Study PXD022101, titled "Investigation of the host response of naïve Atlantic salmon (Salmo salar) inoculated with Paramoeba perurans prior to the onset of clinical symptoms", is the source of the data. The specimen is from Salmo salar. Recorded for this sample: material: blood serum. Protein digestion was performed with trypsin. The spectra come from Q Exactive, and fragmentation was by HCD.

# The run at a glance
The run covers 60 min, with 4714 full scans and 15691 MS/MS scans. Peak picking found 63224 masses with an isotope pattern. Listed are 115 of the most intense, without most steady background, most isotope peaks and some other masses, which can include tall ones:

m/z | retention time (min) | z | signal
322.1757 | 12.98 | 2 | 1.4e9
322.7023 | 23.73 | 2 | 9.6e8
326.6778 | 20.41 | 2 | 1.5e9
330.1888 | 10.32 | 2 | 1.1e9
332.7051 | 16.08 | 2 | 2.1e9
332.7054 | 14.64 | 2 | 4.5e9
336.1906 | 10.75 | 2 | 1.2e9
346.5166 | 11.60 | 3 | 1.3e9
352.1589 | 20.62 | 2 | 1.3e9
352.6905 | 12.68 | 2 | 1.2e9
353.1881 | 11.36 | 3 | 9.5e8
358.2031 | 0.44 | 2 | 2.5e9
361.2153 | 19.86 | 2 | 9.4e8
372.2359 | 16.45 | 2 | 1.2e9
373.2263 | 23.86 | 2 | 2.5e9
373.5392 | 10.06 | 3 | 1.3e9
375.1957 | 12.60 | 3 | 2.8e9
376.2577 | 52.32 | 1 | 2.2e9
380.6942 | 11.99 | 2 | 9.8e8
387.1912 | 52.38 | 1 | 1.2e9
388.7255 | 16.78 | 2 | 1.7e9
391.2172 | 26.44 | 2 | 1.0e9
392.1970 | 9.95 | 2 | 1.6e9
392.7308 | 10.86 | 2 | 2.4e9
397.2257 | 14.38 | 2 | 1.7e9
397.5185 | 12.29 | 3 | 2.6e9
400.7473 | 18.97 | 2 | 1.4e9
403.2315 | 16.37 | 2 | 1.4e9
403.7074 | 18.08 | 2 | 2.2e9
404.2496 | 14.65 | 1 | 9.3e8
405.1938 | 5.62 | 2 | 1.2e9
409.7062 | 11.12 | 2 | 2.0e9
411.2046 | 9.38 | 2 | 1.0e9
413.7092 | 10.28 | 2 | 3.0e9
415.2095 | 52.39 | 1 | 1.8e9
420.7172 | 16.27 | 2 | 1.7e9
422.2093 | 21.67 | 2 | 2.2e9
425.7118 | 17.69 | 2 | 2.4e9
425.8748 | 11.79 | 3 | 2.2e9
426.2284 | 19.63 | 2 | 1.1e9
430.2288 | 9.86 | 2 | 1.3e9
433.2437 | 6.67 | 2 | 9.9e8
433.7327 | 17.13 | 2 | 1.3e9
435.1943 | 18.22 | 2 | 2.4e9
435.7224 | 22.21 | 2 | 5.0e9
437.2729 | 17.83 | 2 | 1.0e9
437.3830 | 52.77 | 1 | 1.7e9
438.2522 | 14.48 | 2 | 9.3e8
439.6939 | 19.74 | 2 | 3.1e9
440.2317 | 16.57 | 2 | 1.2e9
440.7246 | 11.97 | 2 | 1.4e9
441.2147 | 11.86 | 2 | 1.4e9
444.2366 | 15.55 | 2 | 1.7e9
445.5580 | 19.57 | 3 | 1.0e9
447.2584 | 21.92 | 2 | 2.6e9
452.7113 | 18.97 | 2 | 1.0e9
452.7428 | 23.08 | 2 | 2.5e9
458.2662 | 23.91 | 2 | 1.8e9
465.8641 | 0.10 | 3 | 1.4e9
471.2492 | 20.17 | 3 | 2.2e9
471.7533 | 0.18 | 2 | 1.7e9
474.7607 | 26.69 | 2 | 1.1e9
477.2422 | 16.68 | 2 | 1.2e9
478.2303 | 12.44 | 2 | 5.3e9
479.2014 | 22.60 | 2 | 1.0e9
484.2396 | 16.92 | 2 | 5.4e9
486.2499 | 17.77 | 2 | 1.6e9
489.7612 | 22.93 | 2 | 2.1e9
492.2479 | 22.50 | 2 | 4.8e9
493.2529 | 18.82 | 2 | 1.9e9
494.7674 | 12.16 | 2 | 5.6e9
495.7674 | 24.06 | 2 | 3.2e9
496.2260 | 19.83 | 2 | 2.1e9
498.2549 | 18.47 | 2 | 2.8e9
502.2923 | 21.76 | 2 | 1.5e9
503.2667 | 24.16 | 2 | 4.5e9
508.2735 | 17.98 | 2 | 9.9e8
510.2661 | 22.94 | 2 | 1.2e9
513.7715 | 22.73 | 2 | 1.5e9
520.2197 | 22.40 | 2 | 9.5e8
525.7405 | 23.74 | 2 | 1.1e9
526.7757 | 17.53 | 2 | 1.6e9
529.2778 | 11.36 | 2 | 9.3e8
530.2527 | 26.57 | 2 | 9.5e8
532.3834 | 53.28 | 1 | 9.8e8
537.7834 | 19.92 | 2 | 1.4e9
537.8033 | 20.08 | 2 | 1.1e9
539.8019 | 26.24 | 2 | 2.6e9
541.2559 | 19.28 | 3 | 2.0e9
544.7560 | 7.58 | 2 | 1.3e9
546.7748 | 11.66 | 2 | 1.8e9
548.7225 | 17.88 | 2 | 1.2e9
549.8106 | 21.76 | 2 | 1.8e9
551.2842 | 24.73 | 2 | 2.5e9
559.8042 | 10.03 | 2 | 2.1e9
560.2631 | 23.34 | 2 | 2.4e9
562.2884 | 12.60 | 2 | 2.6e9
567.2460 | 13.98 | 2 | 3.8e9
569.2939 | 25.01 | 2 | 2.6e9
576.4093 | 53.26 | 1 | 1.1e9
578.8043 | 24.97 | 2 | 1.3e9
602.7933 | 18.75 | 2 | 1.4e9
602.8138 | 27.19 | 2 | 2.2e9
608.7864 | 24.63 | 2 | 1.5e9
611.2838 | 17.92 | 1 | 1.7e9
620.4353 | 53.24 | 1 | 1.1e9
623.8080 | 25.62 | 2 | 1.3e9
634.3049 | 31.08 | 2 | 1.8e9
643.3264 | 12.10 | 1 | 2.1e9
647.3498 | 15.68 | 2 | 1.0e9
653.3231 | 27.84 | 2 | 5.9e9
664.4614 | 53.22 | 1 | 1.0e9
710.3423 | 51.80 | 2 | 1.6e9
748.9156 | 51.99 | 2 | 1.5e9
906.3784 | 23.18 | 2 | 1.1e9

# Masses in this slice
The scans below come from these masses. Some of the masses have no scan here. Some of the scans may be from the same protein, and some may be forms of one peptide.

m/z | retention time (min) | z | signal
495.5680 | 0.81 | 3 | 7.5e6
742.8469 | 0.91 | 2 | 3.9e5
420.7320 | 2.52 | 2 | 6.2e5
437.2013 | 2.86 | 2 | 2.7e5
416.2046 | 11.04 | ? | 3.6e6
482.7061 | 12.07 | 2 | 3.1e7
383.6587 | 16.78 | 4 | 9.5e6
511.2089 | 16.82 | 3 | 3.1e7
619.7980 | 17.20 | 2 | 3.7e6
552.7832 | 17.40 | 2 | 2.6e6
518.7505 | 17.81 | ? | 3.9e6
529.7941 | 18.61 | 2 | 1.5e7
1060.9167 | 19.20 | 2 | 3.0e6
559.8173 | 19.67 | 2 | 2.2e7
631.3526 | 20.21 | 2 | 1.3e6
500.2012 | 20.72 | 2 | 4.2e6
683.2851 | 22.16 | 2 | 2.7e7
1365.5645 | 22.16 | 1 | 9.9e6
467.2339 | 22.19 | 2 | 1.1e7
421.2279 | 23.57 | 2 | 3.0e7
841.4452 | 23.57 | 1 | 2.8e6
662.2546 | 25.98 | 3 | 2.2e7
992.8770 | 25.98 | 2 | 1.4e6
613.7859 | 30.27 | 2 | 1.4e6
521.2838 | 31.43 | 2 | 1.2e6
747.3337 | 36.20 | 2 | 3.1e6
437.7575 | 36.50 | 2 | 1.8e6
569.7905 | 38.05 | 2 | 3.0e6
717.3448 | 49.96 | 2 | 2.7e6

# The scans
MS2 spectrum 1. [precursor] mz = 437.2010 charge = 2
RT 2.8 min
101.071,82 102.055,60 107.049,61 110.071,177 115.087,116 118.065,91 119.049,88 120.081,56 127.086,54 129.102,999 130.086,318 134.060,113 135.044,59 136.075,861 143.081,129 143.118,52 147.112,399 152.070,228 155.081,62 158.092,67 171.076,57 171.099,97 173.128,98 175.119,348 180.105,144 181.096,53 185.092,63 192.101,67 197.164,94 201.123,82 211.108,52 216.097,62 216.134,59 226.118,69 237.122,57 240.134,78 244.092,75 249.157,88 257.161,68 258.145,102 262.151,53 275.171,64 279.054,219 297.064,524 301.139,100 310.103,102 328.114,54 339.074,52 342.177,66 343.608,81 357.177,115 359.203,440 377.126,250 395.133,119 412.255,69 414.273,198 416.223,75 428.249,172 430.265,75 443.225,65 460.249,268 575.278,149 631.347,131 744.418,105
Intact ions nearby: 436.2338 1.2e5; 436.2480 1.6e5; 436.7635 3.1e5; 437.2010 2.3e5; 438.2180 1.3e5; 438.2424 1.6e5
Putative IDs: unknown

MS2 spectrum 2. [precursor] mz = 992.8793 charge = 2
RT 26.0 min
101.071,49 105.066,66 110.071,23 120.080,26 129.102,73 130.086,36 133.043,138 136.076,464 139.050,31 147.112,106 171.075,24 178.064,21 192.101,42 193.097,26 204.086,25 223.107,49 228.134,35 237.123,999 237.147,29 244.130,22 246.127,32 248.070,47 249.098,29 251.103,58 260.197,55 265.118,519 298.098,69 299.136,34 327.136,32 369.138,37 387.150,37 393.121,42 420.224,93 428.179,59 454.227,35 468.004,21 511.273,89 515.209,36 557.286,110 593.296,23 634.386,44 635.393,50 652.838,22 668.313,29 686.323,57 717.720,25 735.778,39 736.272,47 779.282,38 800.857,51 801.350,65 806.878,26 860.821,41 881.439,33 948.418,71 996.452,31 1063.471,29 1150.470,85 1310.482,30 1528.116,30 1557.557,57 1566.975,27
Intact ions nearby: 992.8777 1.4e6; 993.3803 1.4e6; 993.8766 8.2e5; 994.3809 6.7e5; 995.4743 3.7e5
Putative IDs:
- TYYSC[Carbamidomethyl]C[Carbamidomethyl]SDFDEHC[Carbamidomethyl]LK (0.99)
From: Ectonucleotide pyrophosphatase/phosphodiesterase family member 2 isoform X1 (LOC100380685, A0A1S3M2P8)
Fragment ions:
147.112 → y1+
260.197 → y2+
420.224 → y3+
557.286 → y4+
686.323 → y5+
801.350 → y6+
948.418 → y7+
1063.471 → y8+
1150.470 → y9+
1310.482 → y10+
735.778 → y11++
1557.557 → y12+
779.282 → y12++
860.821 → y13++
265.118 → b2+
428.179 → b3+
515.209 → b4+
129.102 → y1-H2O+
130.086 → y1-NH3+
668.313 → y5-H2O+
237.123 → a2+
223.107 → int(YS-CO)
248.070 → int(SC[Carbamidomethyl])
251.103 → int(YS)
110.071 → imm(H)
120.080 → imm(F)
133.043 → imm(C(cam))
136.076 → imm(Y)

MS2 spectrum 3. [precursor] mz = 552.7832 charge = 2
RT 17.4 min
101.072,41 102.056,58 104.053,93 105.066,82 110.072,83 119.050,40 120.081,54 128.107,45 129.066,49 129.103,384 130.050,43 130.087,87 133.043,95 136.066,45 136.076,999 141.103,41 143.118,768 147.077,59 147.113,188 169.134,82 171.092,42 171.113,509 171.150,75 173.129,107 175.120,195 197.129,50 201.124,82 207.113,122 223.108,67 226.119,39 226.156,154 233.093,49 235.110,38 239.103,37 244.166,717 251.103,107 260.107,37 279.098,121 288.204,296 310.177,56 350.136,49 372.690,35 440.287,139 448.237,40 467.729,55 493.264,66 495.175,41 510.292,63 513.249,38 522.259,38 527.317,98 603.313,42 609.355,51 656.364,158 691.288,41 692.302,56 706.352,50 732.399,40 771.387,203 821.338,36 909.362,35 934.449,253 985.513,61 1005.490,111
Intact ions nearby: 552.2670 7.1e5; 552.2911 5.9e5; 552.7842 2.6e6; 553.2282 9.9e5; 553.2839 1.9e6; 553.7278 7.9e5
Putative IDs:
- VAYDESPVPK (0.99)
From: Filamin-A isoform X1 (LOC100380643, A0A1S3LGS3)
Fragment ions:
147.113 → y1+
244.166 → y2+
440.287 → y4+
527.317 → y5+
656.364 → y6+
771.387 → y7+
934.449 → y8+
467.729 → y8++
1005.490 → y9+
171.113 → b2+
129.103 → y1-H2O+
130.087 → y1-NH3+
226.156 → y2-H2O+
510.292 → y5-NH3+
143.118 → a2+
169.134 → int(PV-CO)
197.129 → int(PV)
207.113 → int(AY-CO)
235.110 → int(AY)
251.103 → int(YD-CO)
279.098 → int(YD)
350.136 → int(AYD)
495.175 → int(YDES)
102.056 → imm(E)
136.076 → imm(Y)

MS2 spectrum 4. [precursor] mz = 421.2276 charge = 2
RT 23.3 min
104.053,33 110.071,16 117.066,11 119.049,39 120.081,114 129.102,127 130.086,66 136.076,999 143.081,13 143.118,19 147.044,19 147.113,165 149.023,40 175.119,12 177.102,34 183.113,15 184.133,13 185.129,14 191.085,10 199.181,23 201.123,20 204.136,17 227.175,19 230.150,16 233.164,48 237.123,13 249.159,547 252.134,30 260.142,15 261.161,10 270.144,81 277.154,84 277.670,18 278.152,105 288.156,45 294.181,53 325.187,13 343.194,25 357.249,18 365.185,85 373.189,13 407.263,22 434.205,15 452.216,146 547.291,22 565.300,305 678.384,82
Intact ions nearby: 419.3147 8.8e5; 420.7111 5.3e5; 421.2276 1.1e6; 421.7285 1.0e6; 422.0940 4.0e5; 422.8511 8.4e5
Putative IDs:
- YLLSSMK (0.99)
From: Apolipoprotein F (APOF, B5X1J5)
Fragment ions:
147.113 → y1+
278.152 → y2+
365.185 → y3+
452.216 → y4+
565.300 → y5+
678.384 → y6+
277.154 → b2+
129.102 → y1-H2O+
130.086 → y1-NH3+
260.142 → y2-H2O+
434.205 → y4-H2O+
547.291 → y5-H2O+
249.159 → a2+
183.113 → int(LS-H2O)
199.181 → int(LL-CO)
201.123 → int(LS)
227.175 → int(LL)
270.144 → int(LSS-H2O)
288.156 → int(LSS)
104.053 → imm(M)
136.076 → imm(Y)

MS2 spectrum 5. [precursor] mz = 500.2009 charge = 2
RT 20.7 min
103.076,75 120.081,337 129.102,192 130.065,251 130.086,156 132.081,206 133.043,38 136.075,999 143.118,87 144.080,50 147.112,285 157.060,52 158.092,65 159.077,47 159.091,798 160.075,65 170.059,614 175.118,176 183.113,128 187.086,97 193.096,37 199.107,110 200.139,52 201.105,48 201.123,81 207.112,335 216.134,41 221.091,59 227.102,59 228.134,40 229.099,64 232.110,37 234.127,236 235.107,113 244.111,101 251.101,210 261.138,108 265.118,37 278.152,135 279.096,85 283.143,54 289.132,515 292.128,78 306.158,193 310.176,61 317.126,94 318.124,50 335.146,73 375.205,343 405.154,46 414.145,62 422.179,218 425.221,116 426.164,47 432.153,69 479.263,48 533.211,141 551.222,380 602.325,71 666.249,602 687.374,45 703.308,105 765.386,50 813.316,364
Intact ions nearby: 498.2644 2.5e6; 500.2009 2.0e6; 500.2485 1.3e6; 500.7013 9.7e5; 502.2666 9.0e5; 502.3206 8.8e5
Putative IDs:
- WFDESC[Carbamidomethyl]R (0.99)
From: Tetranectin (TETN, B5XCV4)
Fragment ions:
175.118 → y1+
335.146 → y2+
422.179 → y3+
551.222 → y4+
666.249 → y5+
813.316 → y6+
158.092 → y1-NH3+
318.124 → y2-NH3+
405.154 → y3-NH3+
533.211 → y4-H2O+
306.158 → a2+
120.081 → imm(F)
133.043 → imm(C(cam))
159.091 → imm(W)

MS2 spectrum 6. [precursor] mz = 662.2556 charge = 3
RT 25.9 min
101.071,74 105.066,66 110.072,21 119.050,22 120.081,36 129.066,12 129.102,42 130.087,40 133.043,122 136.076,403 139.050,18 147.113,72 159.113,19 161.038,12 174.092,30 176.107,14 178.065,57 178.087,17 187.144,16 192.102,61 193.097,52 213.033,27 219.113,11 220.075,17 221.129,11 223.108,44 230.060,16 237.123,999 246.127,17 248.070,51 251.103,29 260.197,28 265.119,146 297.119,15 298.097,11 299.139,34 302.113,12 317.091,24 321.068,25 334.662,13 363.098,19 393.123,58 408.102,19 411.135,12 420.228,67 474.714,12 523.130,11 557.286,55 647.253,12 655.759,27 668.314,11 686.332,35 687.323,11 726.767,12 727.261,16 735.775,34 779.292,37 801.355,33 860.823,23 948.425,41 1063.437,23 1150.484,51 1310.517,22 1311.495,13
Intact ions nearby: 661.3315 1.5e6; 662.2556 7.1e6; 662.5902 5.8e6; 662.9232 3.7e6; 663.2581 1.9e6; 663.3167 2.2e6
The same neutral mass as scan 2, in a different charge state and at about the same time. Recurring here: scan 2's y4+, y5+, y6+, y7+, y9+, y11++, y12++ and y13++.
Putative IDs:
- TYYSC[Carbamidomethyl]C[Carbamidomethyl]SDFDEHC[Carbamidomethyl]LK (0.99)
From: Ectonucleotide pyrophosphatase/phosphodiesterase family member 2 isoform X1 (LOC100380685, A0A1S3M2P8)
Fragment ions:
147.113 → y1+
260.197 → y2+
420.228 → y3+
557.286 → y4+
686.332 → y5+
801.355 → y6+
948.425 → y7+
474.714 → y7++
1150.484 → y9+
1310.517 → y10+
655.759 → y10++
735.775 → y11++
779.292 → y12++
860.823 → y13++
265.119 → b2+
129.102 → y1-H2O+
130.087 → y1-NH3+
668.314 → y5-H2O+
334.662 → y5-H2O++
647.253 → y10-NH3++
726.767 → y11-H2O++
727.261 → y11-NH3++
237.123 → a2+
220.075 → int(SC[Carbamidomethyl]-CO)
223.108 → int(YS-CO)
230.060 → int(SC[Carbamidomethyl]-H2O)
248.070 → int(SC[Carbamidomethyl])
251.103 → int(YS)
298.097 → int(HC[Carbamidomethyl])
321.068 → int(C[Carbamidomethyl]C[Carbamidomethyl])
363.098 → int(C[Carbamidomethyl]SD)
393.123 → int(YSC[Carbamidomethyl]-H2O)
408.102 → int(SC[Carbamidomethyl]C[Carbamidomethyl])
411.135 → int(YSC[Carbamidomethyl])
523.130 → int(C[Carbamidomethyl]C[Carbamidomethyl]SD)
110.072 → imm(H)
120.081 → imm(F)
133.043 → imm(C(cam))
136.076 → imm(Y)

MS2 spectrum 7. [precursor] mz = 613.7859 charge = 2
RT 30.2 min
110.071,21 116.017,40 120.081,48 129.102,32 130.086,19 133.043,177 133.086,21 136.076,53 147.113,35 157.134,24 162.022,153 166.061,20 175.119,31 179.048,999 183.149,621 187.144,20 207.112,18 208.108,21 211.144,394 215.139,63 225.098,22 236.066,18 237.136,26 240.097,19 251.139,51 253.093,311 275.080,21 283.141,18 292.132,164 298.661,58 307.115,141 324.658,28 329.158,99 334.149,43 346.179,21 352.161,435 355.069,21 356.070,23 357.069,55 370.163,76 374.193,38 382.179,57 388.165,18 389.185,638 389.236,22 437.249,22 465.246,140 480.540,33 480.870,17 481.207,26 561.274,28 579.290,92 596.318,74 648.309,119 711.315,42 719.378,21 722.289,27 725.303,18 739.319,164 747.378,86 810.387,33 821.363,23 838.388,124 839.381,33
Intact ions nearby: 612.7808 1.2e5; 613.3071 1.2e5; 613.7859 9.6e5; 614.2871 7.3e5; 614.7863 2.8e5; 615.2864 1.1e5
Putative IDs:
- DHVINC[Carbamidomethyl]VPIC[Carbamidomethyl] (0.99)
From: Complement component C8 gamma chain (CO8G, B9EM38)
Fragment ions:
179.048 → y1+
292.132 → y2+
389.185 → y3+
253.093 → b2+
352.161 → b3+
465.246 → b4+
579.290 → b5+
739.319 → b6+
370.163 → b6++
838.388 → b7+
334.149 → b3-H2O+
561.274 → b5-H2O+
722.289 → b6-NH3+
821.363 → b7-NH3+
225.098 → a2+
437.249 → a4+
810.387 → a7+
183.149 → int(PI-CO)
211.144 → int(PI)
237.136 → int(HV)
275.080 → int(NC[Carbamidomethyl])
388.165 → int(INC[Carbamidomethyl])
110.071 → imm(H)
133.043 → imm(C(cam))

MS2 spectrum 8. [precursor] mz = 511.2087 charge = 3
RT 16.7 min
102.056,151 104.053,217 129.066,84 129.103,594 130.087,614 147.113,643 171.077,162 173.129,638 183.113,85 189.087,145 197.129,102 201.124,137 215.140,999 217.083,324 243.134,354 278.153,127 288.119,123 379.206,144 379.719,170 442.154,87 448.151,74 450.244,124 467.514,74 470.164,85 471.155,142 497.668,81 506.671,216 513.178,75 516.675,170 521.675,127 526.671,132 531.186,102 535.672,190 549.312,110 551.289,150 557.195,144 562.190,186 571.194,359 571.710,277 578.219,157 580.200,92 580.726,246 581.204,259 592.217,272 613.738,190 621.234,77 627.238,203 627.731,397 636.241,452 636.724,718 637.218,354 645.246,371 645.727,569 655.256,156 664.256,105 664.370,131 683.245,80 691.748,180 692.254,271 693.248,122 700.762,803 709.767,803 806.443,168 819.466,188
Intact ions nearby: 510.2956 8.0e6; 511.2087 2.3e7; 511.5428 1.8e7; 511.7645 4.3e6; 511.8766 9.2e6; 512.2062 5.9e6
Putative IDs:
- IEEVSSGPGC[Carbamidomethyl]EAMK, carrying a potassium ion in place of a proton (+37.956 Da) at an undetermined site (0.40)
From: Fibrinogen alpha chain (LOC106578169, A0A1S3N9Y0), if the peptide is right
Fragment ions:
147.113 → y1+
278.153 → y2+
531.186 → y10++
580.726 → y11++
645.246 → y12++
709.767 → y13++
243.134 → b2+
129.103 → y1-H2O+
130.087 → y1-NH3+
636.241 → y12-H2O++
636.724 → y12-NH3++
700.762 → y13-H2O++
215.140 → a2+
102.056 → imm(E)
104.053 → imm(M)

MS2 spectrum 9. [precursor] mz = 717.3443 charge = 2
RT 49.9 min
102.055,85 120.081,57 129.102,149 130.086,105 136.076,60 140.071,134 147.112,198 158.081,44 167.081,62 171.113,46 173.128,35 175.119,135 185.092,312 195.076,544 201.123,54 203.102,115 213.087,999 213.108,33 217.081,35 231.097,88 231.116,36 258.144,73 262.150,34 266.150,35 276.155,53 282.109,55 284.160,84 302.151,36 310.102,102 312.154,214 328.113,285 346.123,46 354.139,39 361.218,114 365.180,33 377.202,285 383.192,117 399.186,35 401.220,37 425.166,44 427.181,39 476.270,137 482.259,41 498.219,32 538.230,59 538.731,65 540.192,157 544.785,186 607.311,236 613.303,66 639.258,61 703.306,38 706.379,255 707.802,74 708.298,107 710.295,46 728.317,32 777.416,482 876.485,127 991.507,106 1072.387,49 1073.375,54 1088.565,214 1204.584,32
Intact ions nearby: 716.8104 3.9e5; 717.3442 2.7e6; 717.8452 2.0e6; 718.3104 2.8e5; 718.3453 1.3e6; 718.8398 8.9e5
Putative IDs:
- ETDPDVAVMVTEK (0.99)
From: Mannan-binding lectin serine protease 2 (LOC106597909, A0A1S3QWE3)
Fragment ions:
147.112 → y1+
276.155 → y2+
377.202 → y3+
476.270 → y4+
607.311 → y5+
706.379 → y6+
777.416 → y7+
876.485 → y8+
991.507 → y9+
1088.565 → y10+
544.785 → y10++
231.097 → b2+
346.123 → b3+
129.102 → y1-H2O+
130.086 → y1-NH3+
258.144 → y2-H2O+
213.087 → b2-H2O+
328.113 → b3-H2O+
425.166 → b4-H2O+
540.192 → b5-H2O+
639.258 → b6-H2O+
710.295 → b7-H2O+
102.055 → a1+
203.102 → a2+
171.113 → int(VA)
173.128 → int(VT-CO)
201.123 → int(VT)
217.081 → int(TD)
231.116 → int(VM)
302.151 → int(AVM)
312.154 → int(PDV)
383.192 → int(PDVA)
401.220 → int(VAVM)
427.181 → int(DPDV)
482.259 → int(PDVAV)
613.303 → int(PDVAVM)

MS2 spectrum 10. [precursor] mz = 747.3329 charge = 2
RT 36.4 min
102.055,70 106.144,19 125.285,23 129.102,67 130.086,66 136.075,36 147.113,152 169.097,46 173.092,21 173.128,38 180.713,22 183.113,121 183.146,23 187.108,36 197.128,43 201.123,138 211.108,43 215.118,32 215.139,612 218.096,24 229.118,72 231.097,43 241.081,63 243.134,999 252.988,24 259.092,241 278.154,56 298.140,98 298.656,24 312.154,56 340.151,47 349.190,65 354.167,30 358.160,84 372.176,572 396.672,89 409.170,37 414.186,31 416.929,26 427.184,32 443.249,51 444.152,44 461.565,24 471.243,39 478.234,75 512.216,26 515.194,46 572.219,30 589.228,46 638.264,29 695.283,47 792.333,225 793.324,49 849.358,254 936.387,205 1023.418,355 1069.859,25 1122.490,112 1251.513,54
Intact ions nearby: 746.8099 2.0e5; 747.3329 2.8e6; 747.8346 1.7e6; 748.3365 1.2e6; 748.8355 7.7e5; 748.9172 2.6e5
Putative IDs:
- IEEVSSGPGC[Carbamidomethyl]EAMK (0.99)
From: Fibrinogen alpha chain (LOC106578169, A0A1S3N9Y0)
Fragment ions:
147.113 → y1+
278.154 → y2+
349.190 → y3+
478.234 → y4+
638.264 → y5+
695.283 → y6+
792.333 → y7+
396.672 → y7++
849.358 → y8+
936.387 → y9+
1023.418 → y10+
512.216 → y10++
1122.490 → y11+
1251.513 → y12+
243.134 → b2+
372.176 → b3+
471.243 → b4+
129.102 → y1-H2O+
130.086 → y1-NH3+
354.167 → b3-H2O+
215.139 → a2+
443.249 → a4+
169.097 → int(VS-H2O)
187.108 → int(VS)
201.123 → int(EV-CO)
211.108 → int(EV-H2O)
229.118 → int(EV)
231.097 → int(EE-CO)
241.081 → int(EE-H2O)
259.092 → int(EE)
340.151 → int(EEV-H2O)
358.160 → int(EEV)
444.152 → int(PGC[Carbamidomethyl]E)
515.194 → int(PGC[Carbamidomethyl]EA)
102.055 → imm(E)

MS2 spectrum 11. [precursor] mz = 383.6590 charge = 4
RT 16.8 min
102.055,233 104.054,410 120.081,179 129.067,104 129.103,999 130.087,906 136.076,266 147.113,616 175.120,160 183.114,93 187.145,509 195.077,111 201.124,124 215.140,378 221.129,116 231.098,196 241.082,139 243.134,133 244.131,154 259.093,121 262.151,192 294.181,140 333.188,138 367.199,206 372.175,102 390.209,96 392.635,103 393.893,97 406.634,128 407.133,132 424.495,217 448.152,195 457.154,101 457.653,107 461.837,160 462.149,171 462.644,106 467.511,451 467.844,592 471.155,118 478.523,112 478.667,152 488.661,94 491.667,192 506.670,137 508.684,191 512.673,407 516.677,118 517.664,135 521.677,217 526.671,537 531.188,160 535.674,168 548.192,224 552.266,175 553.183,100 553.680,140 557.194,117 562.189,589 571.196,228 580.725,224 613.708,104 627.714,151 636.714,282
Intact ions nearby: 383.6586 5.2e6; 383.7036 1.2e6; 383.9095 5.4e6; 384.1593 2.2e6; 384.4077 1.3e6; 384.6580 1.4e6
Putative IDs:
- IEEVSSGPGC[Carbamidomethyl]EAMK and a potassium ion in place of a proton (+37.956 Da), position not fixed by the fragments (0.25)
From: Fibrinogen alpha chain (LOC106578169, A0A1S3N9Y0), if the peptide is right
Fragment ions:
147.113 → y1+
531.188 → y10++
580.725 → y11++
243.134 → b2+
372.175 → b3+
129.103 → y1-H2O+
130.087 → y1-NH3+
407.133 → y7-NH3++
478.667 → y9-H2O++
215.140 → a2+
102.055 → imm(E)
104.054 → imm(M)

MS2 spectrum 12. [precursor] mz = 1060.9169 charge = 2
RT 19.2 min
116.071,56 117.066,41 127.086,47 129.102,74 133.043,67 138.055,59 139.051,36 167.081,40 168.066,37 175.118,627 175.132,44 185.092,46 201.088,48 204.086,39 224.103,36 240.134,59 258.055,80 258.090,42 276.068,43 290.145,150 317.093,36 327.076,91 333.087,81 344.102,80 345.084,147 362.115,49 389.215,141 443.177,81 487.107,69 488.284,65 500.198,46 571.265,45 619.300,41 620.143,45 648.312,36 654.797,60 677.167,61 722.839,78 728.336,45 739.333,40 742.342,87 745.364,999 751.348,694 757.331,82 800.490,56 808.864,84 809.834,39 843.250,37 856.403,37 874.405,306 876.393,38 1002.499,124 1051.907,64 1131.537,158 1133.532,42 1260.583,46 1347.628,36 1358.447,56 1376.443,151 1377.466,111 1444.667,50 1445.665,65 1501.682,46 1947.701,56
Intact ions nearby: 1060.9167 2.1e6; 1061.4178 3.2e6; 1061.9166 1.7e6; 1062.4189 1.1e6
Putative IDs:
- C[Pyro-carbamidomethyl]GGSC[Carbamidomethyl]DGPSEEKEPC[Carbamidomethyl]VVDR (0.70)
From: Properdin-like (LOC106572045, A0A1S3MDI6), if the peptide is right
Fragment ions:
175.118 → y1+
290.145 → y2+
389.215 → y3+
488.284 → y4+
648.312 → y5+
745.364 → y6+
874.405 → y7+
1002.499 → y8+
1131.537 → y9+
1260.583 → y10+
1347.628 → y11+
1444.667 → y12+
722.839 → y12++
1501.682 → y13+
751.348 → y13++
808.864 → y14++
258.055 → b3+
345.084 → b4+
620.143 → b6+
677.167 → b7+
728.336 → y6-NH3+
856.403 → y7-H2O+
742.342 → y13-H2O++
327.076 → b4-H2O+
487.107 → b5-H2O+
1358.447 → b13-H2O+
317.093 → a4+
1051.907 → precursor-H2O++
167.081 → int(PS-H2O)
185.092 → int(PS)
258.090 → int(PC[Carbamidomethyl])
333.087 → int(C[Carbamidomethyl]DG)
362.115 → int(GGSC[Carbamidomethyl])
443.177 → int(PSEE)
133.043 → imm(C(cam))
1445.665 → y12+ M+1

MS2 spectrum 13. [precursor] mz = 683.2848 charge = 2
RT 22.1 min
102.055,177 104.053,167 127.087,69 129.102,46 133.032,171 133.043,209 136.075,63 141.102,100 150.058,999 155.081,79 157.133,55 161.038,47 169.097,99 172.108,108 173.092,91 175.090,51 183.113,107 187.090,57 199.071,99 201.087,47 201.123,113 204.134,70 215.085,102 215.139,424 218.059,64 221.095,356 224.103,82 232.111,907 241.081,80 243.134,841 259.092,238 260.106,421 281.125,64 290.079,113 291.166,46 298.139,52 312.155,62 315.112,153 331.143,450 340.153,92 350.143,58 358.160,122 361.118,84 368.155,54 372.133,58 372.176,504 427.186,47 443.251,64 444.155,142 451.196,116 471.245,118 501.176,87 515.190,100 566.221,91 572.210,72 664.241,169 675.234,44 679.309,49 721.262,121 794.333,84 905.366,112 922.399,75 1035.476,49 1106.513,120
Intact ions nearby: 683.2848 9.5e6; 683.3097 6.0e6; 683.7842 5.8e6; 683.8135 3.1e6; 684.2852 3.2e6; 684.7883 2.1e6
Against scan 10, this peptide measures about 128.10 Da lighter. Shared peaks include that scan's b2+, b3+ and b4+. Shifted by that mass: scan 10's y2+ to 150.058 (y1+ here), y3+ to 221.095 (y2+ here), y7+ to 664.241 (y6+ here), y8+ to 721.262 (y7+ here).
Putative IDs:
- IEEVSSGPGC[Carbamidomethyl]EAM (0.99)
From: Fibrinogen alpha chain (LOC106578169, A0A1S3N9Y0)
Fragment ions:
150.058 → y1+
221.095 → y2+
664.241 → y6+
721.262 → y7+
243.134 → b2+
372.176 → b3+
471.245 → b4+
215.139 → a2+
443.251 → a4+
315.112 → int(PGC[Carbamidomethyl])
340.153 → int(EEV-H2O)
358.160 → int(EEV)
361.118 → int(C[Carbamidomethyl]EA)
372.133 → int(GPGC[Carbamidomethyl])
444.155 → int(PGC[Carbamidomethyl]E)
515.190 → int(PGC[Carbamidomethyl]EA)
102.055 → imm(E)
104.053 → imm(M)
133.043 → imm(C(cam))

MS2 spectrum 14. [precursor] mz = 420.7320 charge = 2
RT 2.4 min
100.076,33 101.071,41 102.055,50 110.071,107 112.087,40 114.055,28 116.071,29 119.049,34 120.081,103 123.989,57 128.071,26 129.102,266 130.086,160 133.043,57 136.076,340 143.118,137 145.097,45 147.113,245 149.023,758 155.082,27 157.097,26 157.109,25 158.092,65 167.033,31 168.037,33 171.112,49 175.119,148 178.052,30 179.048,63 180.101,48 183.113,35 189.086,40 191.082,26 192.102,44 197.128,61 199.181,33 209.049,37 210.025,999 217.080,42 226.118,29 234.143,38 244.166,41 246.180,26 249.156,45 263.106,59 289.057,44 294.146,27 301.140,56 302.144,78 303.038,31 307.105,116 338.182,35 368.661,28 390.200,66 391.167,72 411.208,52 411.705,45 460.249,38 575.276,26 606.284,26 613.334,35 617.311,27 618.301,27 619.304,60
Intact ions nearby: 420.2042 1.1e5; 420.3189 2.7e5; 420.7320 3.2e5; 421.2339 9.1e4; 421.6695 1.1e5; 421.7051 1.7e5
Putative IDs: not identified

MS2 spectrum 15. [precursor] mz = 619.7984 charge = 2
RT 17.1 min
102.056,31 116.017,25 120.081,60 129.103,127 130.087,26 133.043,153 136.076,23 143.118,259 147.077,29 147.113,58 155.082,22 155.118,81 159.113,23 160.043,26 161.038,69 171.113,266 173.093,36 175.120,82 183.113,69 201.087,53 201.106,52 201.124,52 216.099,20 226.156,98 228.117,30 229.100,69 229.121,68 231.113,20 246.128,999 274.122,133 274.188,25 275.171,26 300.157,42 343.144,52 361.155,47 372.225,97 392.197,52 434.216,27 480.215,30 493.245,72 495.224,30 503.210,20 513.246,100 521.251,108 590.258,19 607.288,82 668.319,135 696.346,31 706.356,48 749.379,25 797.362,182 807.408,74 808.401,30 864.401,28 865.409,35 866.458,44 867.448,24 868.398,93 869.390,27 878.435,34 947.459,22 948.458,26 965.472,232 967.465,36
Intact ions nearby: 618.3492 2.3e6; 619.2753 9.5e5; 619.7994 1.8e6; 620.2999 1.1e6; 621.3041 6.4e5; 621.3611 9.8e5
Putative IDs:
- C[Carbamidomethyl]ISATVNTGGMK (0.99)
From: Urokinase plasminogen activator surface receptor isoform X2 (LOC106578012, A0A1S3N9A4)
Fragment ions:
147.113 → y1+
392.197 → y4+
493.245 → y5+
607.288 → y6+
706.356 → y7+
807.408 → y8+
878.435 → y9+
965.472 → y10+
274.122 → b2+
361.155 → b3+
129.103 → y1-H2O+
130.087 → y1-NH3+
590.258 → y6-NH3+
947.459 → y10-H2O+
343.144 → b3-H2O+
133.043 → a1+
246.128 → a2+
155.082 → int(AT-H2O)
173.093 → int(AT)
183.113 → int(IS-H2O)
201.124 → int(IS)
216.099 → int(NT)
948.458 → y10-H2O+ M+1

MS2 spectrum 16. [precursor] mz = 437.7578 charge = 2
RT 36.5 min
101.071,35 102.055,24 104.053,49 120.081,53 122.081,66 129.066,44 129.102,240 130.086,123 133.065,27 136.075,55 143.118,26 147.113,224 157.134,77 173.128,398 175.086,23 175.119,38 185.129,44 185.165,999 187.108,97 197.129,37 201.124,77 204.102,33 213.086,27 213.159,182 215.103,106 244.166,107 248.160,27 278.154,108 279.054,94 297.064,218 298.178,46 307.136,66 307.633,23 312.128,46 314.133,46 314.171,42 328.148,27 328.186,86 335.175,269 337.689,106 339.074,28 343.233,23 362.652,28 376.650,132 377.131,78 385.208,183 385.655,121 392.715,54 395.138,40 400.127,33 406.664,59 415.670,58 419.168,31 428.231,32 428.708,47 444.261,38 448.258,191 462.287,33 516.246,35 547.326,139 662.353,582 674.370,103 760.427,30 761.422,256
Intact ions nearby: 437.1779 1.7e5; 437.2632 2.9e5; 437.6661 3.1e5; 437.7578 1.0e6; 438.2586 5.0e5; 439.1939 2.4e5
Putative IDs:
- IVDVLGMK (0.99)
From: cAMP-dependent protein kinase type II-alpha regulatory subunit (LOC106572271, A0A1S3MFF2)
Fragment ions:
147.113 → y1+
278.154 → y2+
335.175 → y3+
448.258 → y4+
547.326 → y5+
662.353 → y6+
761.422 → y7+
213.159 → b2+
328.186 → b3+
129.102 → y1-H2O+
130.086 → y1-NH3+
185.165 → a2+
187.108 → int(VD-CO)
215.103 → int(VD)
314.171 → int(VDV)
385.208 → int(DVLG)
104.053 → imm(M)

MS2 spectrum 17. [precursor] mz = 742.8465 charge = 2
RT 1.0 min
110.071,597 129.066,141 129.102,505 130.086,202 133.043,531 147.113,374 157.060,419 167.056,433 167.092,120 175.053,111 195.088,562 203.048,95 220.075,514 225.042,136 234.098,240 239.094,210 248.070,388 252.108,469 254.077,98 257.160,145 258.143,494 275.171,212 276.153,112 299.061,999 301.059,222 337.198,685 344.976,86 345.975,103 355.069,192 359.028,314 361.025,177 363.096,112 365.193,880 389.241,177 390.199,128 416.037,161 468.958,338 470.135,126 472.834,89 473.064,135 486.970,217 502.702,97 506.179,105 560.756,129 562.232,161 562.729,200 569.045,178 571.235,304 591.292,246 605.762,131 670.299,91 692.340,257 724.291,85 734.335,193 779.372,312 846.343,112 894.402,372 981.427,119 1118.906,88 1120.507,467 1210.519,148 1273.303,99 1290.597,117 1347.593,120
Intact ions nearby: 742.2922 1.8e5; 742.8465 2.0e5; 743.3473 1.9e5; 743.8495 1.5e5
Putative IDs:
- HGGLPC[Carbamidomethyl]SGSNKDQK (0.90)
From: Properdin-like (LOC106572045, A0A1S3MDI6)
Fragment ions:
147.113 → y1+
275.171 → y2+
390.199 → y3+
1120.507 → y10+
560.756 → y10++
1290.597 → y12+
195.088 → b2+
252.108 → b3+
365.193 → b4+
1210.519 → b12+
605.762 → b12++
129.102 → y1-H2O+
130.086 → y1-NH3+
257.160 → y2-H2O+
258.143 → y2-NH3+
234.098 → b3-H2O+
167.092 → a2+
337.198 → a4+
734.335 → precursor-NH3++
110.071 → imm(H)
133.043 → imm(C(cam))

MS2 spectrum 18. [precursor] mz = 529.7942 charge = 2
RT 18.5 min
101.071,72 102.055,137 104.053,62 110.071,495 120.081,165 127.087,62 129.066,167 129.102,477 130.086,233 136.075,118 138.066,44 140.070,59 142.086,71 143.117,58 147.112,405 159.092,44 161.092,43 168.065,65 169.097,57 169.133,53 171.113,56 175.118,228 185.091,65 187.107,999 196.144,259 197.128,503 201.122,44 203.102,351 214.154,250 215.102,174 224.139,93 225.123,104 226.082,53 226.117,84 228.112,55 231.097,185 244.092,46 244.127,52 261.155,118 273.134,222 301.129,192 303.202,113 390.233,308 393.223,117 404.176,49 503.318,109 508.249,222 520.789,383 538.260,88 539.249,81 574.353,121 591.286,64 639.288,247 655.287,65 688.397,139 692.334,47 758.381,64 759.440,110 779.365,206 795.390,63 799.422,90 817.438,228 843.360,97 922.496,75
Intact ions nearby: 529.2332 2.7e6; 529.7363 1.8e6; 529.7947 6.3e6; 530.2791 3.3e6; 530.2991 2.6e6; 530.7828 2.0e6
Putative IDs:
- QIENAISGVK (0.99)
From: Clusterin (CLUS, C0H9Y2)
Fragment ions:
147.112 → y1+
303.202 → y3+
390.233 → y4+
503.318 → y5+
574.353 → y6+
688.397 → y7+
817.438 → y8+
129.102 → y1-H2O+
130.086 → y1-NH3+
799.422 → y8-H2O+
224.139 → b2-H2O+
225.123 → b2-NH3+
538.260 → b5-H2O+
539.249 → b5-NH3+
795.390 → b8-H2O+
101.071 → a1+
214.154 → a2+
520.789 → precursor-H2O++
226.117 → int(SGV-H2O)
244.127 → int(SGV)
102.055 → imm(E)

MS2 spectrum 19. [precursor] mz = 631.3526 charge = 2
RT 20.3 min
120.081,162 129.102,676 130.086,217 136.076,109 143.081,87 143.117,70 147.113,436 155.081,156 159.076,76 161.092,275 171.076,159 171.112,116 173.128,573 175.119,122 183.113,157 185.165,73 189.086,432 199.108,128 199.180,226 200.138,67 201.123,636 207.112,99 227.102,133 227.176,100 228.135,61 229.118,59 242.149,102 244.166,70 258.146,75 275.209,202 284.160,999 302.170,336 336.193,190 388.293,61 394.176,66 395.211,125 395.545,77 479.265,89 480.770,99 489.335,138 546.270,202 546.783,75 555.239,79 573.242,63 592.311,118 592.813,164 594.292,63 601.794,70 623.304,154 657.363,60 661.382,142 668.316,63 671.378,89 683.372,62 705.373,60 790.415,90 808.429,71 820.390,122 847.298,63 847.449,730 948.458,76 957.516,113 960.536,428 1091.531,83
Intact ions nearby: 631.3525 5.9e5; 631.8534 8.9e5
Putative IDs:
- TSILGEGDTIKK (0.99)
From: Apolipoprotein F (APOF, B5X1J5)
Fragment ions:
147.113 → y1+
275.209 → y2+
388.293 → y3+
489.335 → y4+
661.382 → y6+
847.449 → y8+
960.536 → y9+
480.770 → y9++
189.086 → b2+
302.170 → b3+
129.102 → y1-H2O+
130.086 → y1-NH3+
171.076 → b2-H2O+
284.160 → b3-H2O+
161.092 → a2+
143.117 → int(LG-CO)
171.112 → int(LG)
173.128 → int(SI-CO)
183.113 → int(SI-H2O)
199.180 → int(IL-CO)
201.123 → int(SI)
227.176 → int(IL)

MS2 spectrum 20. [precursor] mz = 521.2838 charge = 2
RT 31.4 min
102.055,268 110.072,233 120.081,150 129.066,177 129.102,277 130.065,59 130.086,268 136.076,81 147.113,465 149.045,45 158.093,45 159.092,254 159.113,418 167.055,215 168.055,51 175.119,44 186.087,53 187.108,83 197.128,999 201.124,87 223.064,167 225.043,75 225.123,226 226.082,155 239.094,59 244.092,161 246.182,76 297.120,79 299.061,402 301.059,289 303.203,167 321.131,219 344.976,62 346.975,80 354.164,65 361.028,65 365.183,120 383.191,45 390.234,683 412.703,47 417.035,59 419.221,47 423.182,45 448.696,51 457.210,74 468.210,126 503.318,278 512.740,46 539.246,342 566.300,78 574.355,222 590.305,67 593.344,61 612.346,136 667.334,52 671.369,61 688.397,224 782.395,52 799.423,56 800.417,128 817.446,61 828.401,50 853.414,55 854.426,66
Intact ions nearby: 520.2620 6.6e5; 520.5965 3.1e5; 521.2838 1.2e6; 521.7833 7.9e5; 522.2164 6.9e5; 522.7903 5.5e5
Against scan 18, the neutral mass is about 17.02 Da lighter. The peaks in common include that scan's y1+, y3+, y4+, y5+, y6+, y7+ and y8+.
Putative IDs:
- [Gln->pyro-Glu]-QIENAISGVK (0.99)
From: Clusterin (CLUS, C0H9Y2)
Fragment ions:
147.113 → y1+
246.182 → y2+
303.203 → y3+
390.234 → y4+
503.318 → y5+
574.355 → y6+
688.397 → y7+
817.446 → y8+
225.123 → b2+
354.164 → b3+
468.210 → b4+
539.246 → b5+
129.102 → y1-H2O+
130.086 → y1-NH3+
671.369 → y7-NH3+
799.423 → y8-H2O+
800.417 → y8-NH3+
197.128 → a2+
158.093 → int(NA-CO)
186.087 → int(NA)
201.124 → int(IS)
226.082 → int(EN-H2O)
244.092 → int(EN)
102.055 → imm(E)

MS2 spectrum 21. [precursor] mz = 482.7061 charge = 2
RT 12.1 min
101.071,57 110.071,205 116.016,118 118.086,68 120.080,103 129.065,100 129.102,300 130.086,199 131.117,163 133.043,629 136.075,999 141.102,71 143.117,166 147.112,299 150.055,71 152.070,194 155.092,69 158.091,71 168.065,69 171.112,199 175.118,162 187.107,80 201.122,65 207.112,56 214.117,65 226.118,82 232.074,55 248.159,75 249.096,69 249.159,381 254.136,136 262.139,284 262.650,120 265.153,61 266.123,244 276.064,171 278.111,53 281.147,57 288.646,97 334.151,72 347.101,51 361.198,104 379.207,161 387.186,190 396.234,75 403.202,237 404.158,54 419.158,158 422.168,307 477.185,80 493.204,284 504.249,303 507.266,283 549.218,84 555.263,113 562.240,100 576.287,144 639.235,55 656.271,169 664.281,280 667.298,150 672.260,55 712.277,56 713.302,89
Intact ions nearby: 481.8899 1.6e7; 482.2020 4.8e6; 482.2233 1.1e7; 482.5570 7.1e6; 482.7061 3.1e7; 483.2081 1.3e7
Putative IDs: no reliable match
Some peaks fit a peptide that may have been co-isolated: HQLQC[Carbamidomethyl]LC[Carbamidomethyl]TGNGR/3 at m/z 481.89, with y1+ 175.118, b2+ 266.123, b3+ 379.207, y4+ 403.202, y5+ 504.249, b4+ 507.266, y6+ 664.281, b5+ 667.298

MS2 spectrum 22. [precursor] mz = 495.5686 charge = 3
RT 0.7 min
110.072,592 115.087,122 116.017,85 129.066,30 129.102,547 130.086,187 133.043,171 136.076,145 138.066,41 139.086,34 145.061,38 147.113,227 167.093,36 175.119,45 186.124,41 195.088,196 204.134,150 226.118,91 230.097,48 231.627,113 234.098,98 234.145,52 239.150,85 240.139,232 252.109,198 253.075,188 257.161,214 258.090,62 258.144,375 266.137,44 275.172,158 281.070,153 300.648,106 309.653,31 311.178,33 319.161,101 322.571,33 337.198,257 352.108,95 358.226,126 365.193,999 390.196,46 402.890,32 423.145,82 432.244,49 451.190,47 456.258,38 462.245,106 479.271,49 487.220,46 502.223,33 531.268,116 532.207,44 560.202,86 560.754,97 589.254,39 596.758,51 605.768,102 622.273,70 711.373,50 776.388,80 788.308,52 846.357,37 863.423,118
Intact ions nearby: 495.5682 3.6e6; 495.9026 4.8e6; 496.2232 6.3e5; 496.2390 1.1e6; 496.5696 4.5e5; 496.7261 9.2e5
The same neutral mass as scan 17, at another charge and at about the same time. The peaks in common include scan 17's b2+, b3+, b4+, b12++, y1+, y2+, y3+ and y10++.
Putative IDs:
- HGGLPC[Carbamidomethyl]SGSNKDQK (0.99)
From: Properdin-like (LOC106572045, A0A1S3MDI6)
Fragment ions:
147.113 → y1+
275.172 → y2+
390.196 → y3+
776.388 → y7+
863.423 → y8+
560.754 → y10++
195.088 → b2+
252.109 → b3+
365.193 → b4+
462.245 → b5+
231.627 → b5++
622.273 → b6+
605.768 → b12++
129.102 → y1-H2O+
130.086 → y1-NH3+
257.161 → y2-H2O+
258.144 → y2-NH3+
234.098 → b3-H2O+
596.758 → b12-H2O++
167.093 → a2+
337.198 → a4+
145.061 → int(SG)
230.097 → int(PC[Carbamidomethyl]-CO)
258.090 → int(PC[Carbamidomethyl])
110.072 → imm(H)
133.043 → imm(C(cam))

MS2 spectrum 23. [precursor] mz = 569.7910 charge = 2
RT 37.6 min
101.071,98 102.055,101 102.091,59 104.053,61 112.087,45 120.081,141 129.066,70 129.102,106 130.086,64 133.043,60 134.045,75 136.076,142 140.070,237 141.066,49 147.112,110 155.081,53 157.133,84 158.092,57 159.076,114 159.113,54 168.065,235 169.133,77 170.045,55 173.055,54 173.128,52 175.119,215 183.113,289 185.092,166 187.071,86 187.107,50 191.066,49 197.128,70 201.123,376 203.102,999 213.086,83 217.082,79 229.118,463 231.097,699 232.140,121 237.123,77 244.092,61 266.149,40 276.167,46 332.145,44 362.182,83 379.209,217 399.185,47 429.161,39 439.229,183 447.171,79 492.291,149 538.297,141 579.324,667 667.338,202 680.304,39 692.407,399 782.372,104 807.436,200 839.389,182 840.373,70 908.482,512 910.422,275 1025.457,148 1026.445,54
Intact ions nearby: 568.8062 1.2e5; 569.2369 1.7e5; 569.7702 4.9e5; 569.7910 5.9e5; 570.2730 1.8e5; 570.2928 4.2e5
Putative IDs:
- TETDISIFGR (0.99)
From: Mannan-binding lectin serine protease 2 (LOC106597909, A0A1S3QWE3)
Fragment ions:
175.119 → y1+
232.140 → y2+
379.209 → y3+
492.291 → y4+
579.324 → y5+
692.407 → y6+
807.436 → y7+
908.482 → y8+
231.097 → b2+
332.145 → b3+
447.171 → b4+
158.092 → y1-NH3+
362.182 → y3-NH3+
213.086 → b2-H2O+
429.161 → b4-H2O+
203.102 → a2+
173.128 → int(IS-CO)
183.113 → int(IS-H2O)
201.123 → int(IS)
217.082 → int(TD)
102.055 → imm(E)
112.087 → imm(R-NH3)
120.081 → imm(F)
Apparently also in the isolation window: LDAGDEVYTR/2 at m/z 569.77, with b2+ 229.118, y2+ 276.167, y3+ 439.229, y4+ 538.297, y5+ 667.338, y6+ 782.372, y7+ 839.389, y8+ 910.422, y9+ 1025.457

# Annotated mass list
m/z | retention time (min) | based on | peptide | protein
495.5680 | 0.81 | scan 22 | HGGLPC[Carbamidomethyl]SGSNKDQK | Properdin-like (A0A1S3MDI6)
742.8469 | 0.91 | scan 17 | HGGLPC[Carbamidomethyl]SGSNKDQK | Properdin-like (A0A1S3MDI6)
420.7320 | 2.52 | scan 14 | no label | -
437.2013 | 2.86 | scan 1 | no label | -
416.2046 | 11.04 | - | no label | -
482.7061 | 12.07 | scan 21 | no label | -
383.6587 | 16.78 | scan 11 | IEEVSSGPGC[Carbamidomethyl]EAMK with a potassium ion in place of a proton (+37.956 Da) (unlocalised) (only a guess) | Fibrinogen alpha chain (A0A1S3N9Y0), if the peptide is right
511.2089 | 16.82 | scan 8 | IEEVSSGPGC[Carbamidomethyl]EAMK + a potassium ion in place of a proton (+37.956 Da) (site open) (only a guess) | Fibrinogen alpha chain (A0A1S3N9Y0), if the peptide is right
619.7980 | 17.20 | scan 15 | C[Carbamidomethyl]ISATVNTGGMK | Urokinase plasminogen activator surface receptor isoform X2 (A0A1S3N9A4)
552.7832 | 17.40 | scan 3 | VAYDESPVPK | Filamin-A isoform X1 (A0A1S3LGS3)
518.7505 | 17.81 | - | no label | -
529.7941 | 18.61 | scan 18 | QIENAISGVK | CLUS
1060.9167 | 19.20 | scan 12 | C[Pyro-carbamidomethyl]GGSC[Carbamidomethyl]DGPSEEKEPC[Carbamidomethyl]VVDR (uncertain) | Properdin-like (A0A1S3MDI6), if the peptide is right
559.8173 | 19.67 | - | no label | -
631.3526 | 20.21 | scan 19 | TSILGEGDTIKK | APOF
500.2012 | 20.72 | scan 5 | WFDESC[Carbamidomethyl]R | TETN
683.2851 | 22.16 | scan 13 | IEEVSSGPGC[Carbamidomethyl]EAM | Fibrinogen alpha chain (A0A1S3N9Y0)
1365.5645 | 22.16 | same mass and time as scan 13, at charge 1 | IEEVSSGPGC[Carbamidomethyl]EAM | Fibrinogen alpha chain (A0A1S3N9Y0)
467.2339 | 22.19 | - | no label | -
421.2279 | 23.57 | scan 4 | YLLSSMK | APOF
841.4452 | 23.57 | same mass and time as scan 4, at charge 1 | YLLSSMK | APOF
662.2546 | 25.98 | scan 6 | TYYSC[Carbamidomethyl]C[Carbamidomethyl]SDFDEHC[Carbamidomethyl]LK | Ectonucleotide pyrophosphatase/phosphodiesterase family member 2 isoform X1 (A0A1S3M2P8)
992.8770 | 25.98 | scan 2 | TYYSC[Carbamidomethyl]C[Carbamidomethyl]SDFDEHC[Carbamidomethyl]LK | Ectonucleotide pyrophosphatase/phosphodiesterase family member 2 isoform X1 (A0A1S3M2P8)
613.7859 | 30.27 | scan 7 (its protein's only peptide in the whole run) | DHVINC[Carbamidomethyl]VPIC[Carbamidomethyl] | CO8G (rests on one peptide)
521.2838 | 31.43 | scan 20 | [Gln->pyro-Glu]-QIENAISGVK | CLUS
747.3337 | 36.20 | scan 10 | IEEVSSGPGC[Carbamidomethyl]EAMK | Fibrinogen alpha chain (A0A1S3N9Y0)
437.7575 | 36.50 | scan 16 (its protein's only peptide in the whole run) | IVDVLGMK | cAMP-dependent protein kinase type II-alpha regulatory subunit (A0A1S3MFF2) (rests on one peptide)
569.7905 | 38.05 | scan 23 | TETDISIFGR | Mannan-binding lectin serine protease 2 (A0A1S3QWE3)
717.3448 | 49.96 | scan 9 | ETDPDVAVMVTEK | Mannan-binding lectin serine protease 2 (A0A1S3QWE3)

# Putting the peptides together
- Scans 4 and 19: 2 peptides of Apolipoprotein F (APOF, B5X1J5). These scans cover residues 38-49 and 412-418 of its 438 residues.
- Scans 9 and 23: 2 peptides of Mannan-binding lectin serine protease 2 (LOC106597909, A0A1S3QWE3). These scans cover residues 423-432 and 495-507 of its 696 residues.
- Scans 10 and 13: 2 peptides of Fibrinogen alpha chain (LOC106578169, A0A1S3N9Y0). These scans cover residues 385-398 of its 503 residues. Scans 8 and 11 may belong here too.